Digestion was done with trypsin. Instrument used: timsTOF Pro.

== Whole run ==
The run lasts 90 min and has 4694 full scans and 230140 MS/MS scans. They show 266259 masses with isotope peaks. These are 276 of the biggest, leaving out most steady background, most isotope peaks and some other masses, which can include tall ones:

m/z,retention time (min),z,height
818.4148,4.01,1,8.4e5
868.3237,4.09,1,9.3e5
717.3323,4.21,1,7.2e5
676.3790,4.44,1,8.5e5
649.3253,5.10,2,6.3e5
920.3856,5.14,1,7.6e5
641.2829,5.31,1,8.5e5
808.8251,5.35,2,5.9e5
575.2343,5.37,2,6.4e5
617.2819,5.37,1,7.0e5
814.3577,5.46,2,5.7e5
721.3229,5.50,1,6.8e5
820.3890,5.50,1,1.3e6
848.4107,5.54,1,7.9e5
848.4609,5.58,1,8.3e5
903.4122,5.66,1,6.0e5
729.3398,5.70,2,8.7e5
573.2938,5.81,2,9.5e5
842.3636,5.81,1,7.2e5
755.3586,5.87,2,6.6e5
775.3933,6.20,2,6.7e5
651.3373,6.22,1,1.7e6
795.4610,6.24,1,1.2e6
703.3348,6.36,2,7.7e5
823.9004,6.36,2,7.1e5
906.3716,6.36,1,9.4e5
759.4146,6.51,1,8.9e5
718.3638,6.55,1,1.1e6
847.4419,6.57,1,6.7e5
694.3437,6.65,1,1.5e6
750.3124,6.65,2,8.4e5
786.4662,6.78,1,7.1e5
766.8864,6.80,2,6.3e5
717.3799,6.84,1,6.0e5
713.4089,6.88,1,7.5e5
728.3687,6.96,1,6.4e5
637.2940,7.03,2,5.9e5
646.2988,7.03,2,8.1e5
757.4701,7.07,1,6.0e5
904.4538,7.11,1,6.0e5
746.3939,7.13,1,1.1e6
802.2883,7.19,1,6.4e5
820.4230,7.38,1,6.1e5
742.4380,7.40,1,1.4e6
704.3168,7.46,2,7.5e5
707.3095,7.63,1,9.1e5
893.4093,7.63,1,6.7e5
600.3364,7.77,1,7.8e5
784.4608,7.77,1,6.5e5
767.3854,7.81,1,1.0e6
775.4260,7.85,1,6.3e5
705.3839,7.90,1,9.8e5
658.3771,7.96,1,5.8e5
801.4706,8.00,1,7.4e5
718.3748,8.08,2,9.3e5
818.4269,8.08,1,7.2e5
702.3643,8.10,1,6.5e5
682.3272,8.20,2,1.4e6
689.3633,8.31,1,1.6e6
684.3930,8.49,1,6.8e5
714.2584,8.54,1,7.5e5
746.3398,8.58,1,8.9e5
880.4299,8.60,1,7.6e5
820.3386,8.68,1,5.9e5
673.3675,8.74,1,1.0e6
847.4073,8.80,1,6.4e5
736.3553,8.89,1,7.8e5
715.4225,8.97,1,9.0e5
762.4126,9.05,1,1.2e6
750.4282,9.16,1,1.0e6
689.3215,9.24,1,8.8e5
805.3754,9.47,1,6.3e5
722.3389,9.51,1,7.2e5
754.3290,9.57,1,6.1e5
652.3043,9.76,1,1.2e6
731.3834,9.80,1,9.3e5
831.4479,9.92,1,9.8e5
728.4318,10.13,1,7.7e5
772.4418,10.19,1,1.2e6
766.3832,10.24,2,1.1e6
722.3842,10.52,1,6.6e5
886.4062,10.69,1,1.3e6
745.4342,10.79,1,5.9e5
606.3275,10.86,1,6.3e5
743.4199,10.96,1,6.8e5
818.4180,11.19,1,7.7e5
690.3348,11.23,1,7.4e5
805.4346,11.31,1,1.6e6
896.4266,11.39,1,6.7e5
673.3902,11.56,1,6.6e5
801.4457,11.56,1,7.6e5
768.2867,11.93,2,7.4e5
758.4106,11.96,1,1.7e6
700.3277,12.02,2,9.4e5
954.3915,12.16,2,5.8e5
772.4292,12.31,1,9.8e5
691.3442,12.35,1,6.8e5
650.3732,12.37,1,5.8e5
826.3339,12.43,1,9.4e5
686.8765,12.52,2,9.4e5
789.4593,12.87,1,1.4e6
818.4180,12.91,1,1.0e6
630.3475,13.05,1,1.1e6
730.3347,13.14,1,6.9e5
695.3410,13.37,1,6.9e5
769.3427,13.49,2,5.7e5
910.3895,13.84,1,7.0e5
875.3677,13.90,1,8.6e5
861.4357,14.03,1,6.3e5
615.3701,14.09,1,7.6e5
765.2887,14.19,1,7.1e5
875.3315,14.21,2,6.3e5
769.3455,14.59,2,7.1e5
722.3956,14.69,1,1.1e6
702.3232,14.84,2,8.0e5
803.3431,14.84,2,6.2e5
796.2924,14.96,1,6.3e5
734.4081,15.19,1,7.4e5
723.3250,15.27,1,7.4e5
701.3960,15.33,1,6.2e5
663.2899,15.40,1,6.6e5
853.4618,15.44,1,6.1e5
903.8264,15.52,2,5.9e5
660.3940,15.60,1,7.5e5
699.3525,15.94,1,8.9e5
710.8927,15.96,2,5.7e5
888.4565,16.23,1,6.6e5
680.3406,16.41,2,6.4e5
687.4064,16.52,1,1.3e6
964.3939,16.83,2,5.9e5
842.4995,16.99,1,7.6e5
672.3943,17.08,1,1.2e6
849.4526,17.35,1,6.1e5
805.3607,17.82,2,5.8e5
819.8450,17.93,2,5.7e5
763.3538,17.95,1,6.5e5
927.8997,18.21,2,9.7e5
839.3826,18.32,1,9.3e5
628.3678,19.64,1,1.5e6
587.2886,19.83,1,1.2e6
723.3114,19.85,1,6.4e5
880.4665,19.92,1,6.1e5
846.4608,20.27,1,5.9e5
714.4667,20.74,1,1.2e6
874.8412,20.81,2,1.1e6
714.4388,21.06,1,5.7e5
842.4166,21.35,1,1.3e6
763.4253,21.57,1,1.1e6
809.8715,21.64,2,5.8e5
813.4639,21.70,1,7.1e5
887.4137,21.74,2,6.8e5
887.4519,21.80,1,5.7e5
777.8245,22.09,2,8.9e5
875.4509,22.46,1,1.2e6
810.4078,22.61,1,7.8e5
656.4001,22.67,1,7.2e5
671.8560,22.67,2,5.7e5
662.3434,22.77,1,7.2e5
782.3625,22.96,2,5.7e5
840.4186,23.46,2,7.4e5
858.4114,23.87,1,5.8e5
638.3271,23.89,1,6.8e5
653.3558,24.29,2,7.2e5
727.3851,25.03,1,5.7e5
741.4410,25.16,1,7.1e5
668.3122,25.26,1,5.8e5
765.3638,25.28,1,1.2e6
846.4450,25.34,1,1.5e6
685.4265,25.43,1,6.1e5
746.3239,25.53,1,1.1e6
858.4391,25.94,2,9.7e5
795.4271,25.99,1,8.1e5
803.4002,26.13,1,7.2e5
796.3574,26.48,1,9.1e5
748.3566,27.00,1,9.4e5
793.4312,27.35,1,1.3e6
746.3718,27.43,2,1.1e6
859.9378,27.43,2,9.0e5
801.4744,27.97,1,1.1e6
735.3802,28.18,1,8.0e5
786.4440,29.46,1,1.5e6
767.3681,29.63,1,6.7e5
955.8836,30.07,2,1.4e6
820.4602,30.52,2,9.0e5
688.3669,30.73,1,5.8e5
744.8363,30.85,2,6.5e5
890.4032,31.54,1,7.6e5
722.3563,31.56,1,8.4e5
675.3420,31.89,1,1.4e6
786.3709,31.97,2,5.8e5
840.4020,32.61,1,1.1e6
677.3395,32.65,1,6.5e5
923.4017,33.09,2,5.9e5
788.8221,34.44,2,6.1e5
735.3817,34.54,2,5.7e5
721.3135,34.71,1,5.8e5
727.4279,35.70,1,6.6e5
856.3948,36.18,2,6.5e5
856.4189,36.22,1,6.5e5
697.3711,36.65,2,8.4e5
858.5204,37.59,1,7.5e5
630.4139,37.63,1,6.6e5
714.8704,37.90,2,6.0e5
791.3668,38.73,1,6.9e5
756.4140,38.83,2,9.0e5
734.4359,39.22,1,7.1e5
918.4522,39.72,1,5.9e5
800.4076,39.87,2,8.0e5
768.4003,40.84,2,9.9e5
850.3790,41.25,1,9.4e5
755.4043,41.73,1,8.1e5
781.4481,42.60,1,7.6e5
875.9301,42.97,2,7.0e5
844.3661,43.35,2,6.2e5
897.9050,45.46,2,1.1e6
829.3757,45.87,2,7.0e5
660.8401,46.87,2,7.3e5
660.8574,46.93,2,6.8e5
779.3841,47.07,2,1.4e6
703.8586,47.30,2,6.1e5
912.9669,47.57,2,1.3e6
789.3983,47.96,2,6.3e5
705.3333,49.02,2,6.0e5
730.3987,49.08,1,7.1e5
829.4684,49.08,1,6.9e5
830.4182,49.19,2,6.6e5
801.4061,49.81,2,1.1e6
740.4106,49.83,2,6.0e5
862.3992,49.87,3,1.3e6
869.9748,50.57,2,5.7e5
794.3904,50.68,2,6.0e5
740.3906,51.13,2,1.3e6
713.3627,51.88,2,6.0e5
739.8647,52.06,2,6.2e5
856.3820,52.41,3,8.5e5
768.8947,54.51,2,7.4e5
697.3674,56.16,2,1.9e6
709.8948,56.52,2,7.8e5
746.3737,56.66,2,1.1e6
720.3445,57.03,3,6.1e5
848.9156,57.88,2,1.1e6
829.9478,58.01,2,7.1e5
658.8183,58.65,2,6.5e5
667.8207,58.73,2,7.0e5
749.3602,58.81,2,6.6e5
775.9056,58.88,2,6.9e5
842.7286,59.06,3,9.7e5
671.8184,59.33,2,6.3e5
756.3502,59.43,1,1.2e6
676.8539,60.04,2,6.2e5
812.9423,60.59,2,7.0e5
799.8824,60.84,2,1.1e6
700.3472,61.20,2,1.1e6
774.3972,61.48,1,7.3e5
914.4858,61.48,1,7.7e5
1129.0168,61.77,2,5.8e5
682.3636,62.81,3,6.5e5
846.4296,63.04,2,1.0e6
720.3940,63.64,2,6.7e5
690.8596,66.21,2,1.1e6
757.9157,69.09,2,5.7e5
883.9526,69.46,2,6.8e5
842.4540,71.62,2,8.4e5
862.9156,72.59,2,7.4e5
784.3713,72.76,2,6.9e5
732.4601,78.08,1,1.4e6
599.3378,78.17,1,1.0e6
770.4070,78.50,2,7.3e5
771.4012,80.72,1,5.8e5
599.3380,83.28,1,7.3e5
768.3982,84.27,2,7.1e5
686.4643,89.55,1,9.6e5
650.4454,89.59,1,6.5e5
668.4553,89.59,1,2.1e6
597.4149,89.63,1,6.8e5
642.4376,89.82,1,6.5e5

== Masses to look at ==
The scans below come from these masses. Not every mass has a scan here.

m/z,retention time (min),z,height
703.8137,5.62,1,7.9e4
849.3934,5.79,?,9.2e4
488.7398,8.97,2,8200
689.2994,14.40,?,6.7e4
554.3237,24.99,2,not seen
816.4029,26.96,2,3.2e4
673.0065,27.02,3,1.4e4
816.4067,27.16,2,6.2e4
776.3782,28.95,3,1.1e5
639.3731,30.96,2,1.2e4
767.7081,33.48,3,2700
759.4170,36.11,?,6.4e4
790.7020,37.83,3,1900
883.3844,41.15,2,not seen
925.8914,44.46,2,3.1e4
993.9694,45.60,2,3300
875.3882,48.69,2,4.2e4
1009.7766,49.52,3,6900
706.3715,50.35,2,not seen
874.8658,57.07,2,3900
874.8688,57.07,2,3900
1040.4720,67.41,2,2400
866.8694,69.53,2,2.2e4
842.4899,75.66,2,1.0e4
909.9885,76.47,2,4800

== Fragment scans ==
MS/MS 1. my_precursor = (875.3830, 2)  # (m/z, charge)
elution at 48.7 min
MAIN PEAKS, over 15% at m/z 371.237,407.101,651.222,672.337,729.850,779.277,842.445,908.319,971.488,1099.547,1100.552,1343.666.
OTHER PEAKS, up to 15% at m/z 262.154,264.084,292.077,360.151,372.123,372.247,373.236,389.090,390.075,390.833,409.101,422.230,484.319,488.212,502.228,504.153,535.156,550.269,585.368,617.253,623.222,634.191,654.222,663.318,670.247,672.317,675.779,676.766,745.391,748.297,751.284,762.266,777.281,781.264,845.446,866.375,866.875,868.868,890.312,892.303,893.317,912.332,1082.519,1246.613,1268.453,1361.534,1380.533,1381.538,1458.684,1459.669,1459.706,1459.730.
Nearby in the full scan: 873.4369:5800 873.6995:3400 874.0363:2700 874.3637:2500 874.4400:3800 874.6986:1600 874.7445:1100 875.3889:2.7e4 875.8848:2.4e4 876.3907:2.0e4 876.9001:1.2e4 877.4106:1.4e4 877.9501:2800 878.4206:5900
Peak assignments:
371.237  y3 +PVR
484.319  y4 +L
585.368  y5 +T
745.391  y6 +C(cam)
842.445  y7 +P
971.488  y8 +E
1099.547  y9 +Q
1246.613  y10 +F
1343.666  y11 +P
672.337  y11++
1458.684  y12 +D
729.850  y12++
292.077  b2 +C(cam)M
407.101  b3 +D
504.153  b4 +P
651.222  b5 +F
779.277  b6 +Q
908.319  b7 +E
1082.519  y9-NH3
389.090  b3-H2O
890.312  b7-H2O
264.084  a2
623.222  a5
751.284  a6
866.375  prec-H2O++
866.875  prec-NH3++
360.151  DPF internal
488.212  DPFQ internal
502.228  PFQE internal
1100.552  y9 iso1
Best match: C(cam)MDPFQEPC(cam)TLPVR
Estimated probability: 0.99

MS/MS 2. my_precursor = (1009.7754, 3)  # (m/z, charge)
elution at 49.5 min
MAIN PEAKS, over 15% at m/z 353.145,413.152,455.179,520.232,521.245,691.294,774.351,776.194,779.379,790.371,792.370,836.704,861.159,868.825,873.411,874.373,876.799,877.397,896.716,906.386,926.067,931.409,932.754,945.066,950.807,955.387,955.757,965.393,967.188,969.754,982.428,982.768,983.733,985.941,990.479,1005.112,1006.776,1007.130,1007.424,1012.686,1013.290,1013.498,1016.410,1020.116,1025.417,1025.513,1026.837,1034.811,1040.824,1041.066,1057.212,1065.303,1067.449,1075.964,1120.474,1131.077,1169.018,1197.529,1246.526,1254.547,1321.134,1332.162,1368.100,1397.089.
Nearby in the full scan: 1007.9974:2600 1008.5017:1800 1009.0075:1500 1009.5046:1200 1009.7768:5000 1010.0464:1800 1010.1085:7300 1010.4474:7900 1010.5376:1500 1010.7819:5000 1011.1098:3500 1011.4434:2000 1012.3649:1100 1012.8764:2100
Peak assignments:
520.232  y5
691.294  y7 +GN
790.371  y8 +V
877.397  y9 +S
990.479  y10 +L
985.941  y18++
1075.964  b18++
1169.018  b20++ +SV
1197.529  b21++ +G
1254.547  b22++ +N
413.152  b7-H2O++
1067.449  b18-NH3++
Best match: LHC(cam)NSAC(cam)LTNTIHC(cam)PEELSVGNPEGAF
Estimated probability: 0.90

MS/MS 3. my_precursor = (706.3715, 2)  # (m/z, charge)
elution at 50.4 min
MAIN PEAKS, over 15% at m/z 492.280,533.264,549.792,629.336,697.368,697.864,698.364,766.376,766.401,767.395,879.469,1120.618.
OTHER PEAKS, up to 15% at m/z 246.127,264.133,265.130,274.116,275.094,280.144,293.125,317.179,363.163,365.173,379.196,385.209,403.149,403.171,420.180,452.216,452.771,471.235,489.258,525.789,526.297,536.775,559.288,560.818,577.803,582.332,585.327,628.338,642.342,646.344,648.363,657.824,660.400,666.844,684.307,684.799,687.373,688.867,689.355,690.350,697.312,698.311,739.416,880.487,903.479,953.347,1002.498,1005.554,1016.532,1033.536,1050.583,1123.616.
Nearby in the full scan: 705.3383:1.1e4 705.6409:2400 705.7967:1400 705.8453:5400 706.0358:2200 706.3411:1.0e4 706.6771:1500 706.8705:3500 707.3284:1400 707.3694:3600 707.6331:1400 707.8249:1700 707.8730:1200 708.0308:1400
Peak assignments:
379.196  y3 +TMK
492.280  y4 +L
629.336  y5 +H
766.401  y6 +H
879.469  y7 +L
1120.618  y10 +AGL
560.818  y10++
642.342  y11++ +Y
363.163  b3 +QYA
420.180  b4 +G
533.264  b5 +L
646.344  b6 +L
1033.536  b9 +HHL
274.116  b2-H2O
628.338  b6-H2O
766.376  b7-NH3
452.216  b8-NH3++
1016.532  b9-NH3
559.288  b10-NH3++
264.133  a2
1005.554  a9
697.368  prec-H2O++
697.864  prec-NH3++
698.364  prec-NH3++ iso1
Best match: QYAGLLHHLTMK
Estimated probability: 0.99

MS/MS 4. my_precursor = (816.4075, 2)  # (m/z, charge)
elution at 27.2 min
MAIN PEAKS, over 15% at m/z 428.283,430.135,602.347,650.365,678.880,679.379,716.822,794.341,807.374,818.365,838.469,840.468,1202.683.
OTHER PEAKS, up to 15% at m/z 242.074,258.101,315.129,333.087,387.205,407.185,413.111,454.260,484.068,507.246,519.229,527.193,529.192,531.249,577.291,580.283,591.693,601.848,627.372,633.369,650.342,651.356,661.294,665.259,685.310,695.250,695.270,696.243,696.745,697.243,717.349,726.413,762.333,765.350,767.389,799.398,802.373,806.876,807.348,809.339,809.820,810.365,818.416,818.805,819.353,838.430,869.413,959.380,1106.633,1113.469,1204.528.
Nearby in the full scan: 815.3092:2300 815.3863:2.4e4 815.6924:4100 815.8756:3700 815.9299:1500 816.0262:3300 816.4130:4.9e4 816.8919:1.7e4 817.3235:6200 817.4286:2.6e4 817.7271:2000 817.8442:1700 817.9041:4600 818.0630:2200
Peak assignments:
428.283  y4
627.372  y6 +AQ
838.469  y8 +PN
1202.683  y12
601.848  y12++
650.365  y13++ +P
678.880  y14++ +G
333.087  b3 +DC(cam)G
430.135  b4 +P
527.193  b5 +P
695.270  b7 +PA
794.341  b8 +V
1204.528  b12
602.347  y12++ iso1
Best match: DC(cam)GPPPAVPNAQPALK
Estimated probability: 0.99

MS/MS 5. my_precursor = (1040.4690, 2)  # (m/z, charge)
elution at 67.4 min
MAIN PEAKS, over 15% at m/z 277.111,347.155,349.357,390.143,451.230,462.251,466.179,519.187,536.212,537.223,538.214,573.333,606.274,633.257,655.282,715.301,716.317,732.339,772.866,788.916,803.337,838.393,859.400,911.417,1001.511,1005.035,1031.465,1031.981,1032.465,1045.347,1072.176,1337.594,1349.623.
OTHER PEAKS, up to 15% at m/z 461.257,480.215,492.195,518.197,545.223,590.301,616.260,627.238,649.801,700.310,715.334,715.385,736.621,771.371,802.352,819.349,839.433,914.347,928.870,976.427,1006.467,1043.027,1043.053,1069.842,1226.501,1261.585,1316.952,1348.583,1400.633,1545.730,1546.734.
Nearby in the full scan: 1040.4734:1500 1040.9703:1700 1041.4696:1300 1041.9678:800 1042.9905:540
Peak assignments:
573.333  y5
1261.585  y10
772.866  y13++ +PVS
536.212  b4
732.339  b6 +PV
715.334  y12-H2O++
390.143  b3-NH3
518.197  b4-H2O
519.187  b4-NH3
715.301  b6-NH3
802.352  b7-NH3
1226.501  b10-NH3
1031.465  prec-H2O++
1031.981  prec-NH3++
Best match: QMFEPVSC(cam)TYTYLLGDR
Estimated probability: 0.90

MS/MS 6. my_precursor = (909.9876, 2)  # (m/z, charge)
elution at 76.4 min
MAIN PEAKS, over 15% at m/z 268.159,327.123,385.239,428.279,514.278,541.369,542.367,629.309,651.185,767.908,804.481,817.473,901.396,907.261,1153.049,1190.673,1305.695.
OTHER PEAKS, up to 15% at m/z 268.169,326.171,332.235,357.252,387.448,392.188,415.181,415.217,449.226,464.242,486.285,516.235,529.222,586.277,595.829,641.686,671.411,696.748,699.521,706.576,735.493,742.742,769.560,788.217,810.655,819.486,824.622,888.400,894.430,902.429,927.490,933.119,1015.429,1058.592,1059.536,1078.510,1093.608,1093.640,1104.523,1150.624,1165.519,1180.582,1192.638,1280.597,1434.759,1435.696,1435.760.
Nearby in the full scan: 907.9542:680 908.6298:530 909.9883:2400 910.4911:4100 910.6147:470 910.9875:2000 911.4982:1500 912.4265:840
Peak assignments:
428.279  y4
541.369  y5 +L
817.473  y7 +FE
1093.640  y9 +YL
1190.673  y10 +P
595.829  y10++
1305.695  y11 +D
1434.759  y12 +E
385.239  b4
514.278  b5 +E
629.309  b6 +D
268.169  b3-H2O
486.285  a5
415.181  AVED internal
1435.760  y12 iso1
Best match: LTAVEDPYLFELPALK
Estimated probability: 0.90

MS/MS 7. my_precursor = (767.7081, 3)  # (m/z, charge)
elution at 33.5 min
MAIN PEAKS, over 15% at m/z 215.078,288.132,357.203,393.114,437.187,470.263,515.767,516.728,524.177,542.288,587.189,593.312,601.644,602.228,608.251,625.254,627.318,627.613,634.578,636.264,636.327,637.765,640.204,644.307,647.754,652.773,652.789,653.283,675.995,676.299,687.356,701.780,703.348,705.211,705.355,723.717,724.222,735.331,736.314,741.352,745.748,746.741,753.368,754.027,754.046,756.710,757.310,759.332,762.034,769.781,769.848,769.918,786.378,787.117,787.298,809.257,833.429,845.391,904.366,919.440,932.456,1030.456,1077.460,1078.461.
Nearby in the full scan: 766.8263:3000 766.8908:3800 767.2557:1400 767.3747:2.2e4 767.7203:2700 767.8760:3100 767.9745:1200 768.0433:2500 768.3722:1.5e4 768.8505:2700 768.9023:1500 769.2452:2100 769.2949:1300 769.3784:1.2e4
Peak assignments: none made
Best match: unassigned

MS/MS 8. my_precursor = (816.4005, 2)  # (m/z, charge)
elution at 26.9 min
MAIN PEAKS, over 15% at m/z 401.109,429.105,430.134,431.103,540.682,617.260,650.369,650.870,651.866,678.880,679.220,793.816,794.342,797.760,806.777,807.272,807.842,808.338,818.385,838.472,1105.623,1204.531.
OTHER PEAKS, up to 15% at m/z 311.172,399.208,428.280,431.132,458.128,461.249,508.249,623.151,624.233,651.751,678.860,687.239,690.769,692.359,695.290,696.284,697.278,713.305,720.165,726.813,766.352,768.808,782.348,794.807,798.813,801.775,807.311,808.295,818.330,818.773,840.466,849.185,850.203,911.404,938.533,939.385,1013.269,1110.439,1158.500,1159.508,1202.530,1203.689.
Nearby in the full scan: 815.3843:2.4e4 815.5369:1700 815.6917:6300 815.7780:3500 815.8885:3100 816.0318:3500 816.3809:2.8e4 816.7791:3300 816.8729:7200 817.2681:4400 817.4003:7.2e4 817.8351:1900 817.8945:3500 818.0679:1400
The same precursor as scan 4 and at about the same time. Shared peaks include scan 4's b4, b8, b12, y4, y8, y13++ and y14++.
Peak assignments:
428.280  y4
838.472  y8
1105.623  y11 +PAV
650.369  y13++ +PP
678.880  y14++ +G
430.134  b4
624.233  b6 +PP
794.342  b8 +AV
1204.531  b12
766.352  a8
508.249  PNAQP internal
650.870  y13++ iso1
Best match: DC(cam)GPPPAVPNAQPALK
Estimated probability: 0.99

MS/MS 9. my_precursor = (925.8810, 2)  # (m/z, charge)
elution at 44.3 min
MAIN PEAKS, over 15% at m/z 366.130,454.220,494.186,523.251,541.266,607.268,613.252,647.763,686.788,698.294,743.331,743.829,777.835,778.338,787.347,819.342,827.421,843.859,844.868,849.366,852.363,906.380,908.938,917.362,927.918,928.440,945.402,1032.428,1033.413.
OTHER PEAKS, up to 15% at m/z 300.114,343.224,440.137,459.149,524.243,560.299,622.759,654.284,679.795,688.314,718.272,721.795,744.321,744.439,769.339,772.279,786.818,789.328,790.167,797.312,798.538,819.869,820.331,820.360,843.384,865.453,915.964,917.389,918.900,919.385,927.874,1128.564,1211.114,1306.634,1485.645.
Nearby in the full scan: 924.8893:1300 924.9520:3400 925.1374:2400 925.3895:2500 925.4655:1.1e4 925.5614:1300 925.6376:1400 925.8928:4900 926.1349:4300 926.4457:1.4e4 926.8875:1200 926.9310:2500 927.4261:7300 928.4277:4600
Peak assignments:
366.130  y3 +SME
494.186  y4 +Q
607.268  y5 +L
819.342  y7 +PD
906.380  y8 +S
718.272  b5
945.402  b8 +GGL
1032.428  b9 +S
622.759  b11++ +PD
1485.645  b13 +LQ
743.331  b13++
852.363  b15++ +SM
786.818  y14-H2O++
777.835  b14-H2O++
778.338  b14-NH3++
843.859  b15-NH3++
300.114  SPD internal
Best match: IFC(cam)C(cam)HGGLSPDLQSME
Estimated probability: 0.80
Alternative assignments: none of these (0.20)

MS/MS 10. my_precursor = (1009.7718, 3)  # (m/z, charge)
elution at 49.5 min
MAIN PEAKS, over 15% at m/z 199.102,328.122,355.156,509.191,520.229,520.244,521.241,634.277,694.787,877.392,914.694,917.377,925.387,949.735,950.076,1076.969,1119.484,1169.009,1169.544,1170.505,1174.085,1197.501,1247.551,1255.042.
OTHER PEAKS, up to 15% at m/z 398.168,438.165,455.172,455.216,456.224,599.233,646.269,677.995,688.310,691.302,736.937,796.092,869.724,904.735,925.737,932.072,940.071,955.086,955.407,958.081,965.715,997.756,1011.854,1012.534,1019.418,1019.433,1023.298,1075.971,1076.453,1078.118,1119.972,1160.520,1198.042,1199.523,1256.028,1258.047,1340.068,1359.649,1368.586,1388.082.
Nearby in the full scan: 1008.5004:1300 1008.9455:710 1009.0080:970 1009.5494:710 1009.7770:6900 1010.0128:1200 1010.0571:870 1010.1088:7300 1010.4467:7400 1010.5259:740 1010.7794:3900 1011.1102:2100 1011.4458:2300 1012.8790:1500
Same precursor as scan 2 and at about the same time. Shared peaks include scan 2's b18++, b20++, y5, y7 and y9.
Peak assignments:
520.244  y5
634.277  y6 +N
691.302  y7 +G
877.392  y9 +SV
1019.433  b17++
1075.971  b18++ +L
1119.484  b19++ +S
1169.009  b20++ +V
1199.523  y22-H2O++
520.229  b9-H2O++
1368.586  b12-NH3
1160.520  b20-NH3++
398.168  GNPE internal
Best match: LHC(cam)NSAC(cam)LTNTIHC(cam)PEELSVGNPEGAF
Estimated probability: 0.60
Alternative assignments: none of these (0.40)

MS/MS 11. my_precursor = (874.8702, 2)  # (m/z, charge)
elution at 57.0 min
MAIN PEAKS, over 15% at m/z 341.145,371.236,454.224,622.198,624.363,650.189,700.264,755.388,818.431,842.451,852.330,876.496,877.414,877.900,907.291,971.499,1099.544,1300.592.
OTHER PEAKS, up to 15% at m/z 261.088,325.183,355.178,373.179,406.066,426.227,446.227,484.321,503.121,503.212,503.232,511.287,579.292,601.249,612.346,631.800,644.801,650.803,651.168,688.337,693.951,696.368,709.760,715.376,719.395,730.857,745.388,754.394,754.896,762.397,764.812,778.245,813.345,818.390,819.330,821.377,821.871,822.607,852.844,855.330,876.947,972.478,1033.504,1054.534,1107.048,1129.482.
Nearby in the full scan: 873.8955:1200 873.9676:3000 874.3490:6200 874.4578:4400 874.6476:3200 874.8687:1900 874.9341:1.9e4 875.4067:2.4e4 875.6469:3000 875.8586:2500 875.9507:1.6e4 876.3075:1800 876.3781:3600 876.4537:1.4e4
Relative to scan 1, the neutral mass is about 1.03 Da lighter. Shared peaks include that scan's y3, y4, y6, y7, y8 and y9. Moved by the same mass: scan 1's b3 to 406.066, b4 to 503.121, b5 to 650.189, b6 to 778.245, b7 to 907.291.
Peak assignments:
371.236  y3 +PVR
484.321  y4 +L
745.388  y6 +C(cam)T
842.451  y7 +P
971.499  y8 +E
1099.544  y9 +Q
406.066  b3 +C(pyrocam)M(ox)D
503.121  b4 +P
650.189  b5 +F
778.245  b6 +Q
907.291  b7 +E
622.198  a5
Best match: C(pyrocam)M(ox)DPFQEPC(cam)TLPVR
Estimated probability: 0.75
Alternative assignments: none of these (0.25)

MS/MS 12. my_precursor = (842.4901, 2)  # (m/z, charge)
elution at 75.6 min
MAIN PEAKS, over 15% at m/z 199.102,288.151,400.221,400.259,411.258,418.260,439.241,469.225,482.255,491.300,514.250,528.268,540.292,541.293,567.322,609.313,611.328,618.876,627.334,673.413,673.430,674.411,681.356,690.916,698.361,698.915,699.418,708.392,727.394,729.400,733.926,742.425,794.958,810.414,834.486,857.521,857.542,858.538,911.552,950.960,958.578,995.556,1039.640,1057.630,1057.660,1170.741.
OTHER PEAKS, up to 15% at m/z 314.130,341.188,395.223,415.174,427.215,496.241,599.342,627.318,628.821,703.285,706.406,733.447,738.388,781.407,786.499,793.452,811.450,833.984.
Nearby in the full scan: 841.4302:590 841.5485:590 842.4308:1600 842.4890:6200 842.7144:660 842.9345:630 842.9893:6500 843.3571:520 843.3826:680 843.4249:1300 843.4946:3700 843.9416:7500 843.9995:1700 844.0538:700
Peak assignments:
1057.660  y9
1170.741  y10 +L
314.130  b3 +ESP
427.215  b4 +L
514.250  b5 +S
627.334  b6 +L
1039.640  y9-H2O
496.241  b5-H2O
609.313  b6-H2O
599.342  a6
833.984  prec-NH3++
834.486  prec-NH3++ iso1
Best match: ESPLSLGLRLLSRSR
Estimated probability: 0.90

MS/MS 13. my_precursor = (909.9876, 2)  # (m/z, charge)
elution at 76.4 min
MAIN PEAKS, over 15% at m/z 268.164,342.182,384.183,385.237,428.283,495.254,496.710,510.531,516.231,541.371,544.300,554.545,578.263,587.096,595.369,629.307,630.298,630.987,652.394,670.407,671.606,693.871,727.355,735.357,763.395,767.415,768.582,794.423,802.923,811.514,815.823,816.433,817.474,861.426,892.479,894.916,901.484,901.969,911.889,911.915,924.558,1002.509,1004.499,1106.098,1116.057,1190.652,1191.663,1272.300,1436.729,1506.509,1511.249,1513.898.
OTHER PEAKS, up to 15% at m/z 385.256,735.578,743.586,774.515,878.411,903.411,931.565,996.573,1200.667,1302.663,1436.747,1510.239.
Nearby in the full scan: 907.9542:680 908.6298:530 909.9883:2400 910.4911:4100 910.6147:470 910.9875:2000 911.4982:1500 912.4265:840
Same precursor as scan 6 and at about the same time. Shared peaks include scan 6's b4, b6, y4, y5, y7 and y10.
Peak assignments:
428.283  y4
541.371  y5 +L
670.407  y6 +E
817.474  y7 +F
1190.652  y10 +PYL
767.415  y13++ +VED
802.923  y14++ +A
385.237  b4
629.307  b6 +ED
1002.509  b9 +PYL
652.394  y6-H2O
794.423  y14-NH3++
268.164  b3-H2O
901.484  prec-NH3++
763.395  PYLFEL internal
1191.663  y10 iso1
Best match: LTAVEDPYLFELPALK
Estimated probability: 0.99

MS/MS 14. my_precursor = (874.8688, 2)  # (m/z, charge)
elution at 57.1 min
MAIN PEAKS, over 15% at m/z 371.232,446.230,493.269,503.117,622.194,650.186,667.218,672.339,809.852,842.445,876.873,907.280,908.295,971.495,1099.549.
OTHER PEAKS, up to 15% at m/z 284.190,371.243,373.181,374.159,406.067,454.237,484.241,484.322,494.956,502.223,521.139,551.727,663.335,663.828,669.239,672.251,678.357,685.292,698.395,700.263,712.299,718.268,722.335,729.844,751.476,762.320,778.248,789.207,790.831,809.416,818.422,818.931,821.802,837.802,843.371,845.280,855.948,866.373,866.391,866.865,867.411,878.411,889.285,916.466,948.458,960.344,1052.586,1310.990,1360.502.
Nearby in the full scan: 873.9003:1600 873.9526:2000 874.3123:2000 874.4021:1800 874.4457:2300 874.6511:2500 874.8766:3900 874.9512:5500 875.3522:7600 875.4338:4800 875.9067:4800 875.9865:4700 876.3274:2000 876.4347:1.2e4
Against scan 1, this peptide measures about 1.03 Da lighter. The peaks in common include scan 1's y3, y4, y7, y8, y9, y11++ and y12++. Shifted by that mass: scan 1's b3 to 406.067, b4 to 503.117, b5 to 650.186, b6 to 778.248, b7 to 907.280.
Peak assignments:
371.243  y3 +PVR
484.322  y4 +L
842.445  y7 +PC(cam)T
971.495  y8 +E
1099.549  y9 +Q
672.339  y11++ +PF
729.844  y12++ +D
406.067  b3 +C(pyrocam)M(ox)D
503.117  b4 +P
650.186  b5 +F
778.248  b6 +Q
907.280  b7 +E
663.335  y11-H2O++
663.828  y11-NH3++
889.285  b7-H2O
1360.502  b11-H2O
622.194  a5
866.373  prec-NH3++
373.181  PFQ internal
502.223  PFQE internal
Best match: C(pyrocam)M(ox)DPFQEPC(cam)TLPVR
Estimated probability: 0.90

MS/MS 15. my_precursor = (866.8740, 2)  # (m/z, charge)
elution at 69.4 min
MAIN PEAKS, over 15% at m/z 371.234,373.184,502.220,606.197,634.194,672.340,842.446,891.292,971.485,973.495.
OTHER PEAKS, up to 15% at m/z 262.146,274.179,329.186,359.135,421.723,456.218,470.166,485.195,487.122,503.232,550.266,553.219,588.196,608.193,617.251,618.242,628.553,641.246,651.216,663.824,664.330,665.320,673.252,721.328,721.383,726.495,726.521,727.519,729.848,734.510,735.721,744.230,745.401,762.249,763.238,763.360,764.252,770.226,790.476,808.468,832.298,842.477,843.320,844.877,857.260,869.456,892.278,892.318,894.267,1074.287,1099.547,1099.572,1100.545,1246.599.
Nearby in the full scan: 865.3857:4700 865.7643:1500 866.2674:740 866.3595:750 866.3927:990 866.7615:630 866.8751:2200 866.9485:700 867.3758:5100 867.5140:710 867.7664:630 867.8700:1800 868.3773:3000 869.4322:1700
Compared with scan 14, this peptide measures about 15.99 Da lighter. Shared peaks include scan 14's y3, y7, y8, y9, y11++ and y12++. Moved by the same mass: scan 14's b4 to 487.122, b5 to 634.194, b6 to 762.249, b7 to 891.292.
Peak assignments:
371.234  y3 +PVR
745.401  y6 +C(cam)TL
842.446  y7 +P
421.723  y7++
971.485  y8 +E
1099.547  y9 +Q
1246.599  y10 +F
672.340  y11++ +P
729.848  y12++ +D
487.122  b4
634.194  b5 +F
762.249  b6 +Q
891.292  b7 +E
663.824  y11-NH3++
721.328  y12-NH3++
744.230  b6-H2O
606.197  a5
359.135  PC(cam)T internal
373.184  PFQ internal
1100.545  y9 iso1
Best match: C(pyrocam)MDPFQEPC(cam)TLPVR
Estimated probability: 0.75
Alternative assignments: none of these (0.25)

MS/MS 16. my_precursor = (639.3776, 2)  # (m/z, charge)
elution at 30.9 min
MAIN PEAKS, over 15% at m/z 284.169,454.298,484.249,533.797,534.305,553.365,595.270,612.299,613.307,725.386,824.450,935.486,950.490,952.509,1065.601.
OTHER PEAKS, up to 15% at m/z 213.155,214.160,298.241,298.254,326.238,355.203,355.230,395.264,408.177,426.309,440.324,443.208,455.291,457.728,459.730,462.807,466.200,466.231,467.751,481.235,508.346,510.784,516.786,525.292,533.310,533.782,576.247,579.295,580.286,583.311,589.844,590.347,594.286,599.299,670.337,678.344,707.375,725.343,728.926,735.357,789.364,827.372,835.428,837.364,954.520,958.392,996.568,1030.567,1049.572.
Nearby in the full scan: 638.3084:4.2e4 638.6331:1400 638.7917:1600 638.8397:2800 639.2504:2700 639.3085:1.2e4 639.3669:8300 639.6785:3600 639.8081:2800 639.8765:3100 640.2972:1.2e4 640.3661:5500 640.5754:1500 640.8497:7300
Peak assignments:
284.169  y2 +HK
355.203  y3 +A
484.249  y4 +E
612.299  y5 +Q
725.386  y6 +L
824.450  y7 +V
952.509  y8 +Q
1065.601  y9 +L
533.310  y9++
589.844  y10++ +L
213.155  b2 +VL
326.238  b3 +L
454.298  b4 +Q
553.365  b5 +V
466.231  y4-H2O
594.286  y5-H2O
595.270  y5-NH3
707.375  y6-H2O
935.486  y8-NH3
467.751  y8-H2O++
298.254  a3
355.230  LLQ internal
466.200  QEAH internal
590.347  y10++ iso1
Best match: VLLQVLQEAHK
Estimated probability: 0.99

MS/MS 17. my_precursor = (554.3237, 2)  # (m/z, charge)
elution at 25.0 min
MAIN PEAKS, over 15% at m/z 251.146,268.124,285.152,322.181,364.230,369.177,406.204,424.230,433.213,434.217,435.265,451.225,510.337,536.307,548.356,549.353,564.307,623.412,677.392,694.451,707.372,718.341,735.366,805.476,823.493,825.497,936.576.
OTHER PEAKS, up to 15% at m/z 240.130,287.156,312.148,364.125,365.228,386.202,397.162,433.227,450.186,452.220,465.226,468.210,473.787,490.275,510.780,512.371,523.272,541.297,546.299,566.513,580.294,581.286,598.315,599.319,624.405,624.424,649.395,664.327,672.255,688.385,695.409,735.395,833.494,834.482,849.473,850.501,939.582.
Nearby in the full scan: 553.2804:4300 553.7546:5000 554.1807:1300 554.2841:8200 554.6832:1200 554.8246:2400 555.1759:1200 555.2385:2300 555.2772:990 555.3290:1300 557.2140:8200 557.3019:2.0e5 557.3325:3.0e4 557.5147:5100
Peak assignments:
510.337  y4
623.412  y5 +I
694.451  y6 +A
823.493  y7 +E
936.576  y8 +L
285.152  b3 +GNL
598.315  b6 +EAI
735.366  b7 +H
805.476  y7-H2O
268.124  b3-NH3
397.162  b4-NH3
468.210  b5-NH3
580.294  b6-H2O
581.286  b6-NH3
718.341  b7-NH3
707.372  a7
322.181  AIH internal
364.230  IHI internal
435.265  AIHI internal
451.225  EAIH internal
Best match: GNLEAIHIIK
Estimated probability: 0.99

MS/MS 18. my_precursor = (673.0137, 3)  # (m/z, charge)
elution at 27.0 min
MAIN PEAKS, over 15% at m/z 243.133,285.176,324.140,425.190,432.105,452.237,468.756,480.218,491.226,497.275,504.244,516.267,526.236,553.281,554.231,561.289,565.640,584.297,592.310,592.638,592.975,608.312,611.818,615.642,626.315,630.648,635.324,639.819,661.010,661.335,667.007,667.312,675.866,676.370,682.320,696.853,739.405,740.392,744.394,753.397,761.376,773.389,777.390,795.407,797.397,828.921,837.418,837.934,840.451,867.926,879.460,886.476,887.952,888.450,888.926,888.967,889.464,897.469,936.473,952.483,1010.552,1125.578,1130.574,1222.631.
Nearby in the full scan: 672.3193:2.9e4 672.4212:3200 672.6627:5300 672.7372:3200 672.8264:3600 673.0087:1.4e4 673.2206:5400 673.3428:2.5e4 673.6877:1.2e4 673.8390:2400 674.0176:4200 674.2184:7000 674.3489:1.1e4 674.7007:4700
Peak assignments:
497.275  y4
626.315  y5 +E
739.405  y6 +L
840.451  y7 +T
897.469  y8 +G
1010.552  y9 +L
1125.578  y10 +D
1222.631  y11 +P
611.818  y11++
675.866  y12++ +K
744.394  y13++ +H
887.952  y15++ +TW
592.310  y15+++
952.483  y16++ +E
635.324  y16+++
243.133  b2 +IE
667.312  b5 +TWH
795.407  b6 +K
504.244  b8++ +PD
639.819  b11++ +LGT
608.312  y5-H2O
879.460  y8-H2O
828.921  y14-NH3++
777.390  b6-H2O
667.007  prec-H2O+++
324.140  WH internal
425.190  TWH internal
452.237  WHK internal
480.218  ENVH internal
553.281  TWHK internal
554.231  ETWH internal
676.370  y12++ iso1
Best match: IETWHKPDLGTLENVHK
Estimated probability: 0.99

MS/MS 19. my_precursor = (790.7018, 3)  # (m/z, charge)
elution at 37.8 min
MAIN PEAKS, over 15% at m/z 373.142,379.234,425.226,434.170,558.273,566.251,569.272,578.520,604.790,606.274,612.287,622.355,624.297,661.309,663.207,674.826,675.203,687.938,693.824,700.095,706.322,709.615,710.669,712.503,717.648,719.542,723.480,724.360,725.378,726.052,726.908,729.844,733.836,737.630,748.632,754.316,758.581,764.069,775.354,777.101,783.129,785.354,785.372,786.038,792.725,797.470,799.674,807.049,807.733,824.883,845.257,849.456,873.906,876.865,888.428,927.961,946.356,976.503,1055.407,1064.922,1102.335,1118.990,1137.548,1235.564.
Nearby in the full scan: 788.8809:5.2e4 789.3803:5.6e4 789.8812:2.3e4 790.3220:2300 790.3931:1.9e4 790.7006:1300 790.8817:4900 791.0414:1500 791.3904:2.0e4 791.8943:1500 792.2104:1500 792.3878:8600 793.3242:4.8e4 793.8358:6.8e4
Peak assignments: none made
Best match: no confident match

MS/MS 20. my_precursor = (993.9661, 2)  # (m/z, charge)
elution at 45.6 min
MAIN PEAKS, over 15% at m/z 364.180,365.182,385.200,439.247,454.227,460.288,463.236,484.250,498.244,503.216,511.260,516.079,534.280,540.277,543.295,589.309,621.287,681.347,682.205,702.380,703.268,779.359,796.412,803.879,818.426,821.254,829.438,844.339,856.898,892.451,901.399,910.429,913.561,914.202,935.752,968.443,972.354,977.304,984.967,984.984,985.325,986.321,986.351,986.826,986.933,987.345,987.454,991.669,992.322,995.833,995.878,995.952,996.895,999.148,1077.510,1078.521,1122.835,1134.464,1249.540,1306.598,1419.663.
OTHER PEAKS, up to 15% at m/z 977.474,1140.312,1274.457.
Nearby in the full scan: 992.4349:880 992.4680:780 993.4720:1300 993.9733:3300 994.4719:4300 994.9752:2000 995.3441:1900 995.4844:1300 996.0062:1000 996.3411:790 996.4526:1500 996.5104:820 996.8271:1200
Peak assignments:
621.287  y6
779.359  y8 +GT
892.451  y9 +L
1077.510  y11 +GQ
1249.540  y13 +GN(deam)
1306.598  y14 +G
1419.663  y15 +L
364.180  b3 +IYS
511.260  b4 +F
681.347  b6 +GL
910.429  b9 +GGN(deam)
803.879  y17-NH3++
984.967  prec-H2O++
1078.521  y11 iso1
Best match: IYSFGLGGN(deam)GQLGTGSTSNR
Estimated probability: 0.80
Alternative assignments: none of these (0.20)

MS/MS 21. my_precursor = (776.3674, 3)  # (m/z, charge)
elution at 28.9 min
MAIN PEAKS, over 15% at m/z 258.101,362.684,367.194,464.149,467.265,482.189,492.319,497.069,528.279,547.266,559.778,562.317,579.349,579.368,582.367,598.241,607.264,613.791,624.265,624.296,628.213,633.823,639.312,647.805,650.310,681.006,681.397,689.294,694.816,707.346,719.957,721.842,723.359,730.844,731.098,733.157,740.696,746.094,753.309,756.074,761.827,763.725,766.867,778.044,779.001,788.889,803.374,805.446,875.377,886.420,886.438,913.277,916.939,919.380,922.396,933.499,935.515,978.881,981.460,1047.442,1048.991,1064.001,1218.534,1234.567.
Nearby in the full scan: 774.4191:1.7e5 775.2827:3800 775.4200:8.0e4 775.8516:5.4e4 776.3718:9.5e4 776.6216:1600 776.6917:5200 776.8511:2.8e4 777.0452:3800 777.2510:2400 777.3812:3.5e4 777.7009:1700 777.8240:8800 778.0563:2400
Peak assignments:
367.194  y3 +YGK
624.296  y5 +EQ
723.359  y6 +V
886.438  y7 +Y
1234.567  y10 +SNF
761.827  y12++ +QC(cam)
492.319  b4
579.368  b5 +S
805.446  b7 +PE
933.499  b8 +Q
467.265  b8++
547.266  b9++ +C(cam)
647.805  b11++ +SN
916.939  b15++
607.264  y5-NH3
689.294  y11-NH3++
753.309  y12-NH3++
639.312  b11-NH3++
Best match: KLHLSPEQC(cam)SNFYVEQYGK
Estimated probability: 0.99

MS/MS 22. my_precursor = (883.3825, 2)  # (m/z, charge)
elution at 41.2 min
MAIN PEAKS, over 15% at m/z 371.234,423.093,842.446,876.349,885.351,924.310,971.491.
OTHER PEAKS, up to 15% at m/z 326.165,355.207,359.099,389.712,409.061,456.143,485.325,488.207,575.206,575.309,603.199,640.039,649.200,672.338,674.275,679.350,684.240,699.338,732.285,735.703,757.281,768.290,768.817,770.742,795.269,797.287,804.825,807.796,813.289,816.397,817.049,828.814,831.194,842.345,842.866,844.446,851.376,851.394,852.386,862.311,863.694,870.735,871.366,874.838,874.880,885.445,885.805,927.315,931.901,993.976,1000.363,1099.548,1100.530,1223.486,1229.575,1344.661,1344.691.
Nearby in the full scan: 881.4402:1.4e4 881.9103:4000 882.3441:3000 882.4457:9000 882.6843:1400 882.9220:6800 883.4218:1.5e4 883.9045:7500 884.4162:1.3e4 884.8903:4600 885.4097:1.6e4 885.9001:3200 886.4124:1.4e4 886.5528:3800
Against scan 1, this peptide measures about 16.00 Da heavier. Shared peaks include that scan's y3, y7, y8, y9 and y11++. Moved by the same mass: scan 1's b3 to 423.093, b6 to 795.269, b7 to 924.310.
Peak assignments:
371.234  y3 +PVR
842.446  y7
971.491  y8 +E
1099.548  y9 +Q
672.338  y11++ +PF
423.093  b3 +C(cam)M(ox)D
795.269  b6 +PFQ
924.310  b7 +E
1229.575  y10-NH3
359.099  b3-CH4SO
649.200  b5-H2O
851.376  prec-CH4SO++
874.880  prec-NH3++
488.207  DPFQ internal
Best match: C(cam)M(ox)DPFQEPC(cam)TLPVR
Estimated probability: 0.90

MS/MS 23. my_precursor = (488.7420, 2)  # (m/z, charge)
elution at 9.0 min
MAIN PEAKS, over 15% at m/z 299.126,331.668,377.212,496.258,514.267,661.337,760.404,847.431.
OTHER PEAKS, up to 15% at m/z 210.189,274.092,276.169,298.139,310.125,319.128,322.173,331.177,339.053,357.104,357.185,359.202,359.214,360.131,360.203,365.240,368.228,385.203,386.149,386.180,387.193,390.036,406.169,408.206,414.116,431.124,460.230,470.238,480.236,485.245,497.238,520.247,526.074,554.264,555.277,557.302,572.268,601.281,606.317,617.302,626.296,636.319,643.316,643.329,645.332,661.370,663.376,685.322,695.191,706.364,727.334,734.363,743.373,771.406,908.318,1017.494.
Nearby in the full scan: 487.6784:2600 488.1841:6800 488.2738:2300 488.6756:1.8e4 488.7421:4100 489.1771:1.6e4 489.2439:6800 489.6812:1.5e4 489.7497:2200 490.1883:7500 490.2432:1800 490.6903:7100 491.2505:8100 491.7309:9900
Peak assignments:
276.169  y2 +TR
377.212  y3 +T
514.267  y4 +H
661.337  y5 +F
331.177  y5++
760.404  y6 +V
847.431  y7 +S
359.202  y3-H2O
496.258  y4-H2O
497.238  y4-NH3
643.329  y5-H2O
322.173  y5-H2O++
743.373  y6-NH3
298.139  b3-H2O
480.236  prec-NH3++
386.180  FHT internal
485.245  VFHT internal
Best match: ESVFHTTR
Estimated probability: 0.99

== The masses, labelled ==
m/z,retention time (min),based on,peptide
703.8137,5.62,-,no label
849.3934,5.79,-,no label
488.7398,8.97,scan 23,ESVFHTTR
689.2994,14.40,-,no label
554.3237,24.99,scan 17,GNLEAIHIIK
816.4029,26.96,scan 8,DC(cam)GPPPAVPNAQPALK
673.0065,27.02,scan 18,IETWHKPDLGTLENVHK
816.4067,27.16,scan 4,DC(cam)GPPPAVPNAQPALK
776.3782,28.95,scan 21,KLHLSPEQC(cam)SNFYVEQYGK
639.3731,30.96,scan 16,VLLQVLQEAHK
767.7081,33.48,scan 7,no label
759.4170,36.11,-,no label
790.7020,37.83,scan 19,no label
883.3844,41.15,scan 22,C(cam)M(ox)DPFQEPC(cam)TLPVR
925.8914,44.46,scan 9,IFC(cam)C(cam)HGGLSPDLQSME (uncertain)
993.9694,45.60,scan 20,IYSFGLGGN(deam)GQLGTGSTSNR (uncertain)
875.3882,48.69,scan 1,C(cam)MDPFQEPC(cam)TLPVR
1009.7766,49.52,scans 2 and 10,LHC(cam)NSAC(cam)LTNTIHC(cam)PEELSVGNPEGAF
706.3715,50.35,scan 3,QYAGLLHHLTMK
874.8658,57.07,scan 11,C(pyrocam)M(ox)DPFQEPC(cam)TLPVR (uncertain)
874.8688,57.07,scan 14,C(pyrocam)M(ox)DPFQEPC(cam)TLPVR
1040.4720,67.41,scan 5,QMFEPVSC(cam)TYTYLLGDR
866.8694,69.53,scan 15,C(pyrocam)MDPFQEPC(cam)TLPVR (uncertain)
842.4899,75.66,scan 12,ESPLSLGLRLLSRSR
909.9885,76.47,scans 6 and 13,LTAVEDPYLFELPALK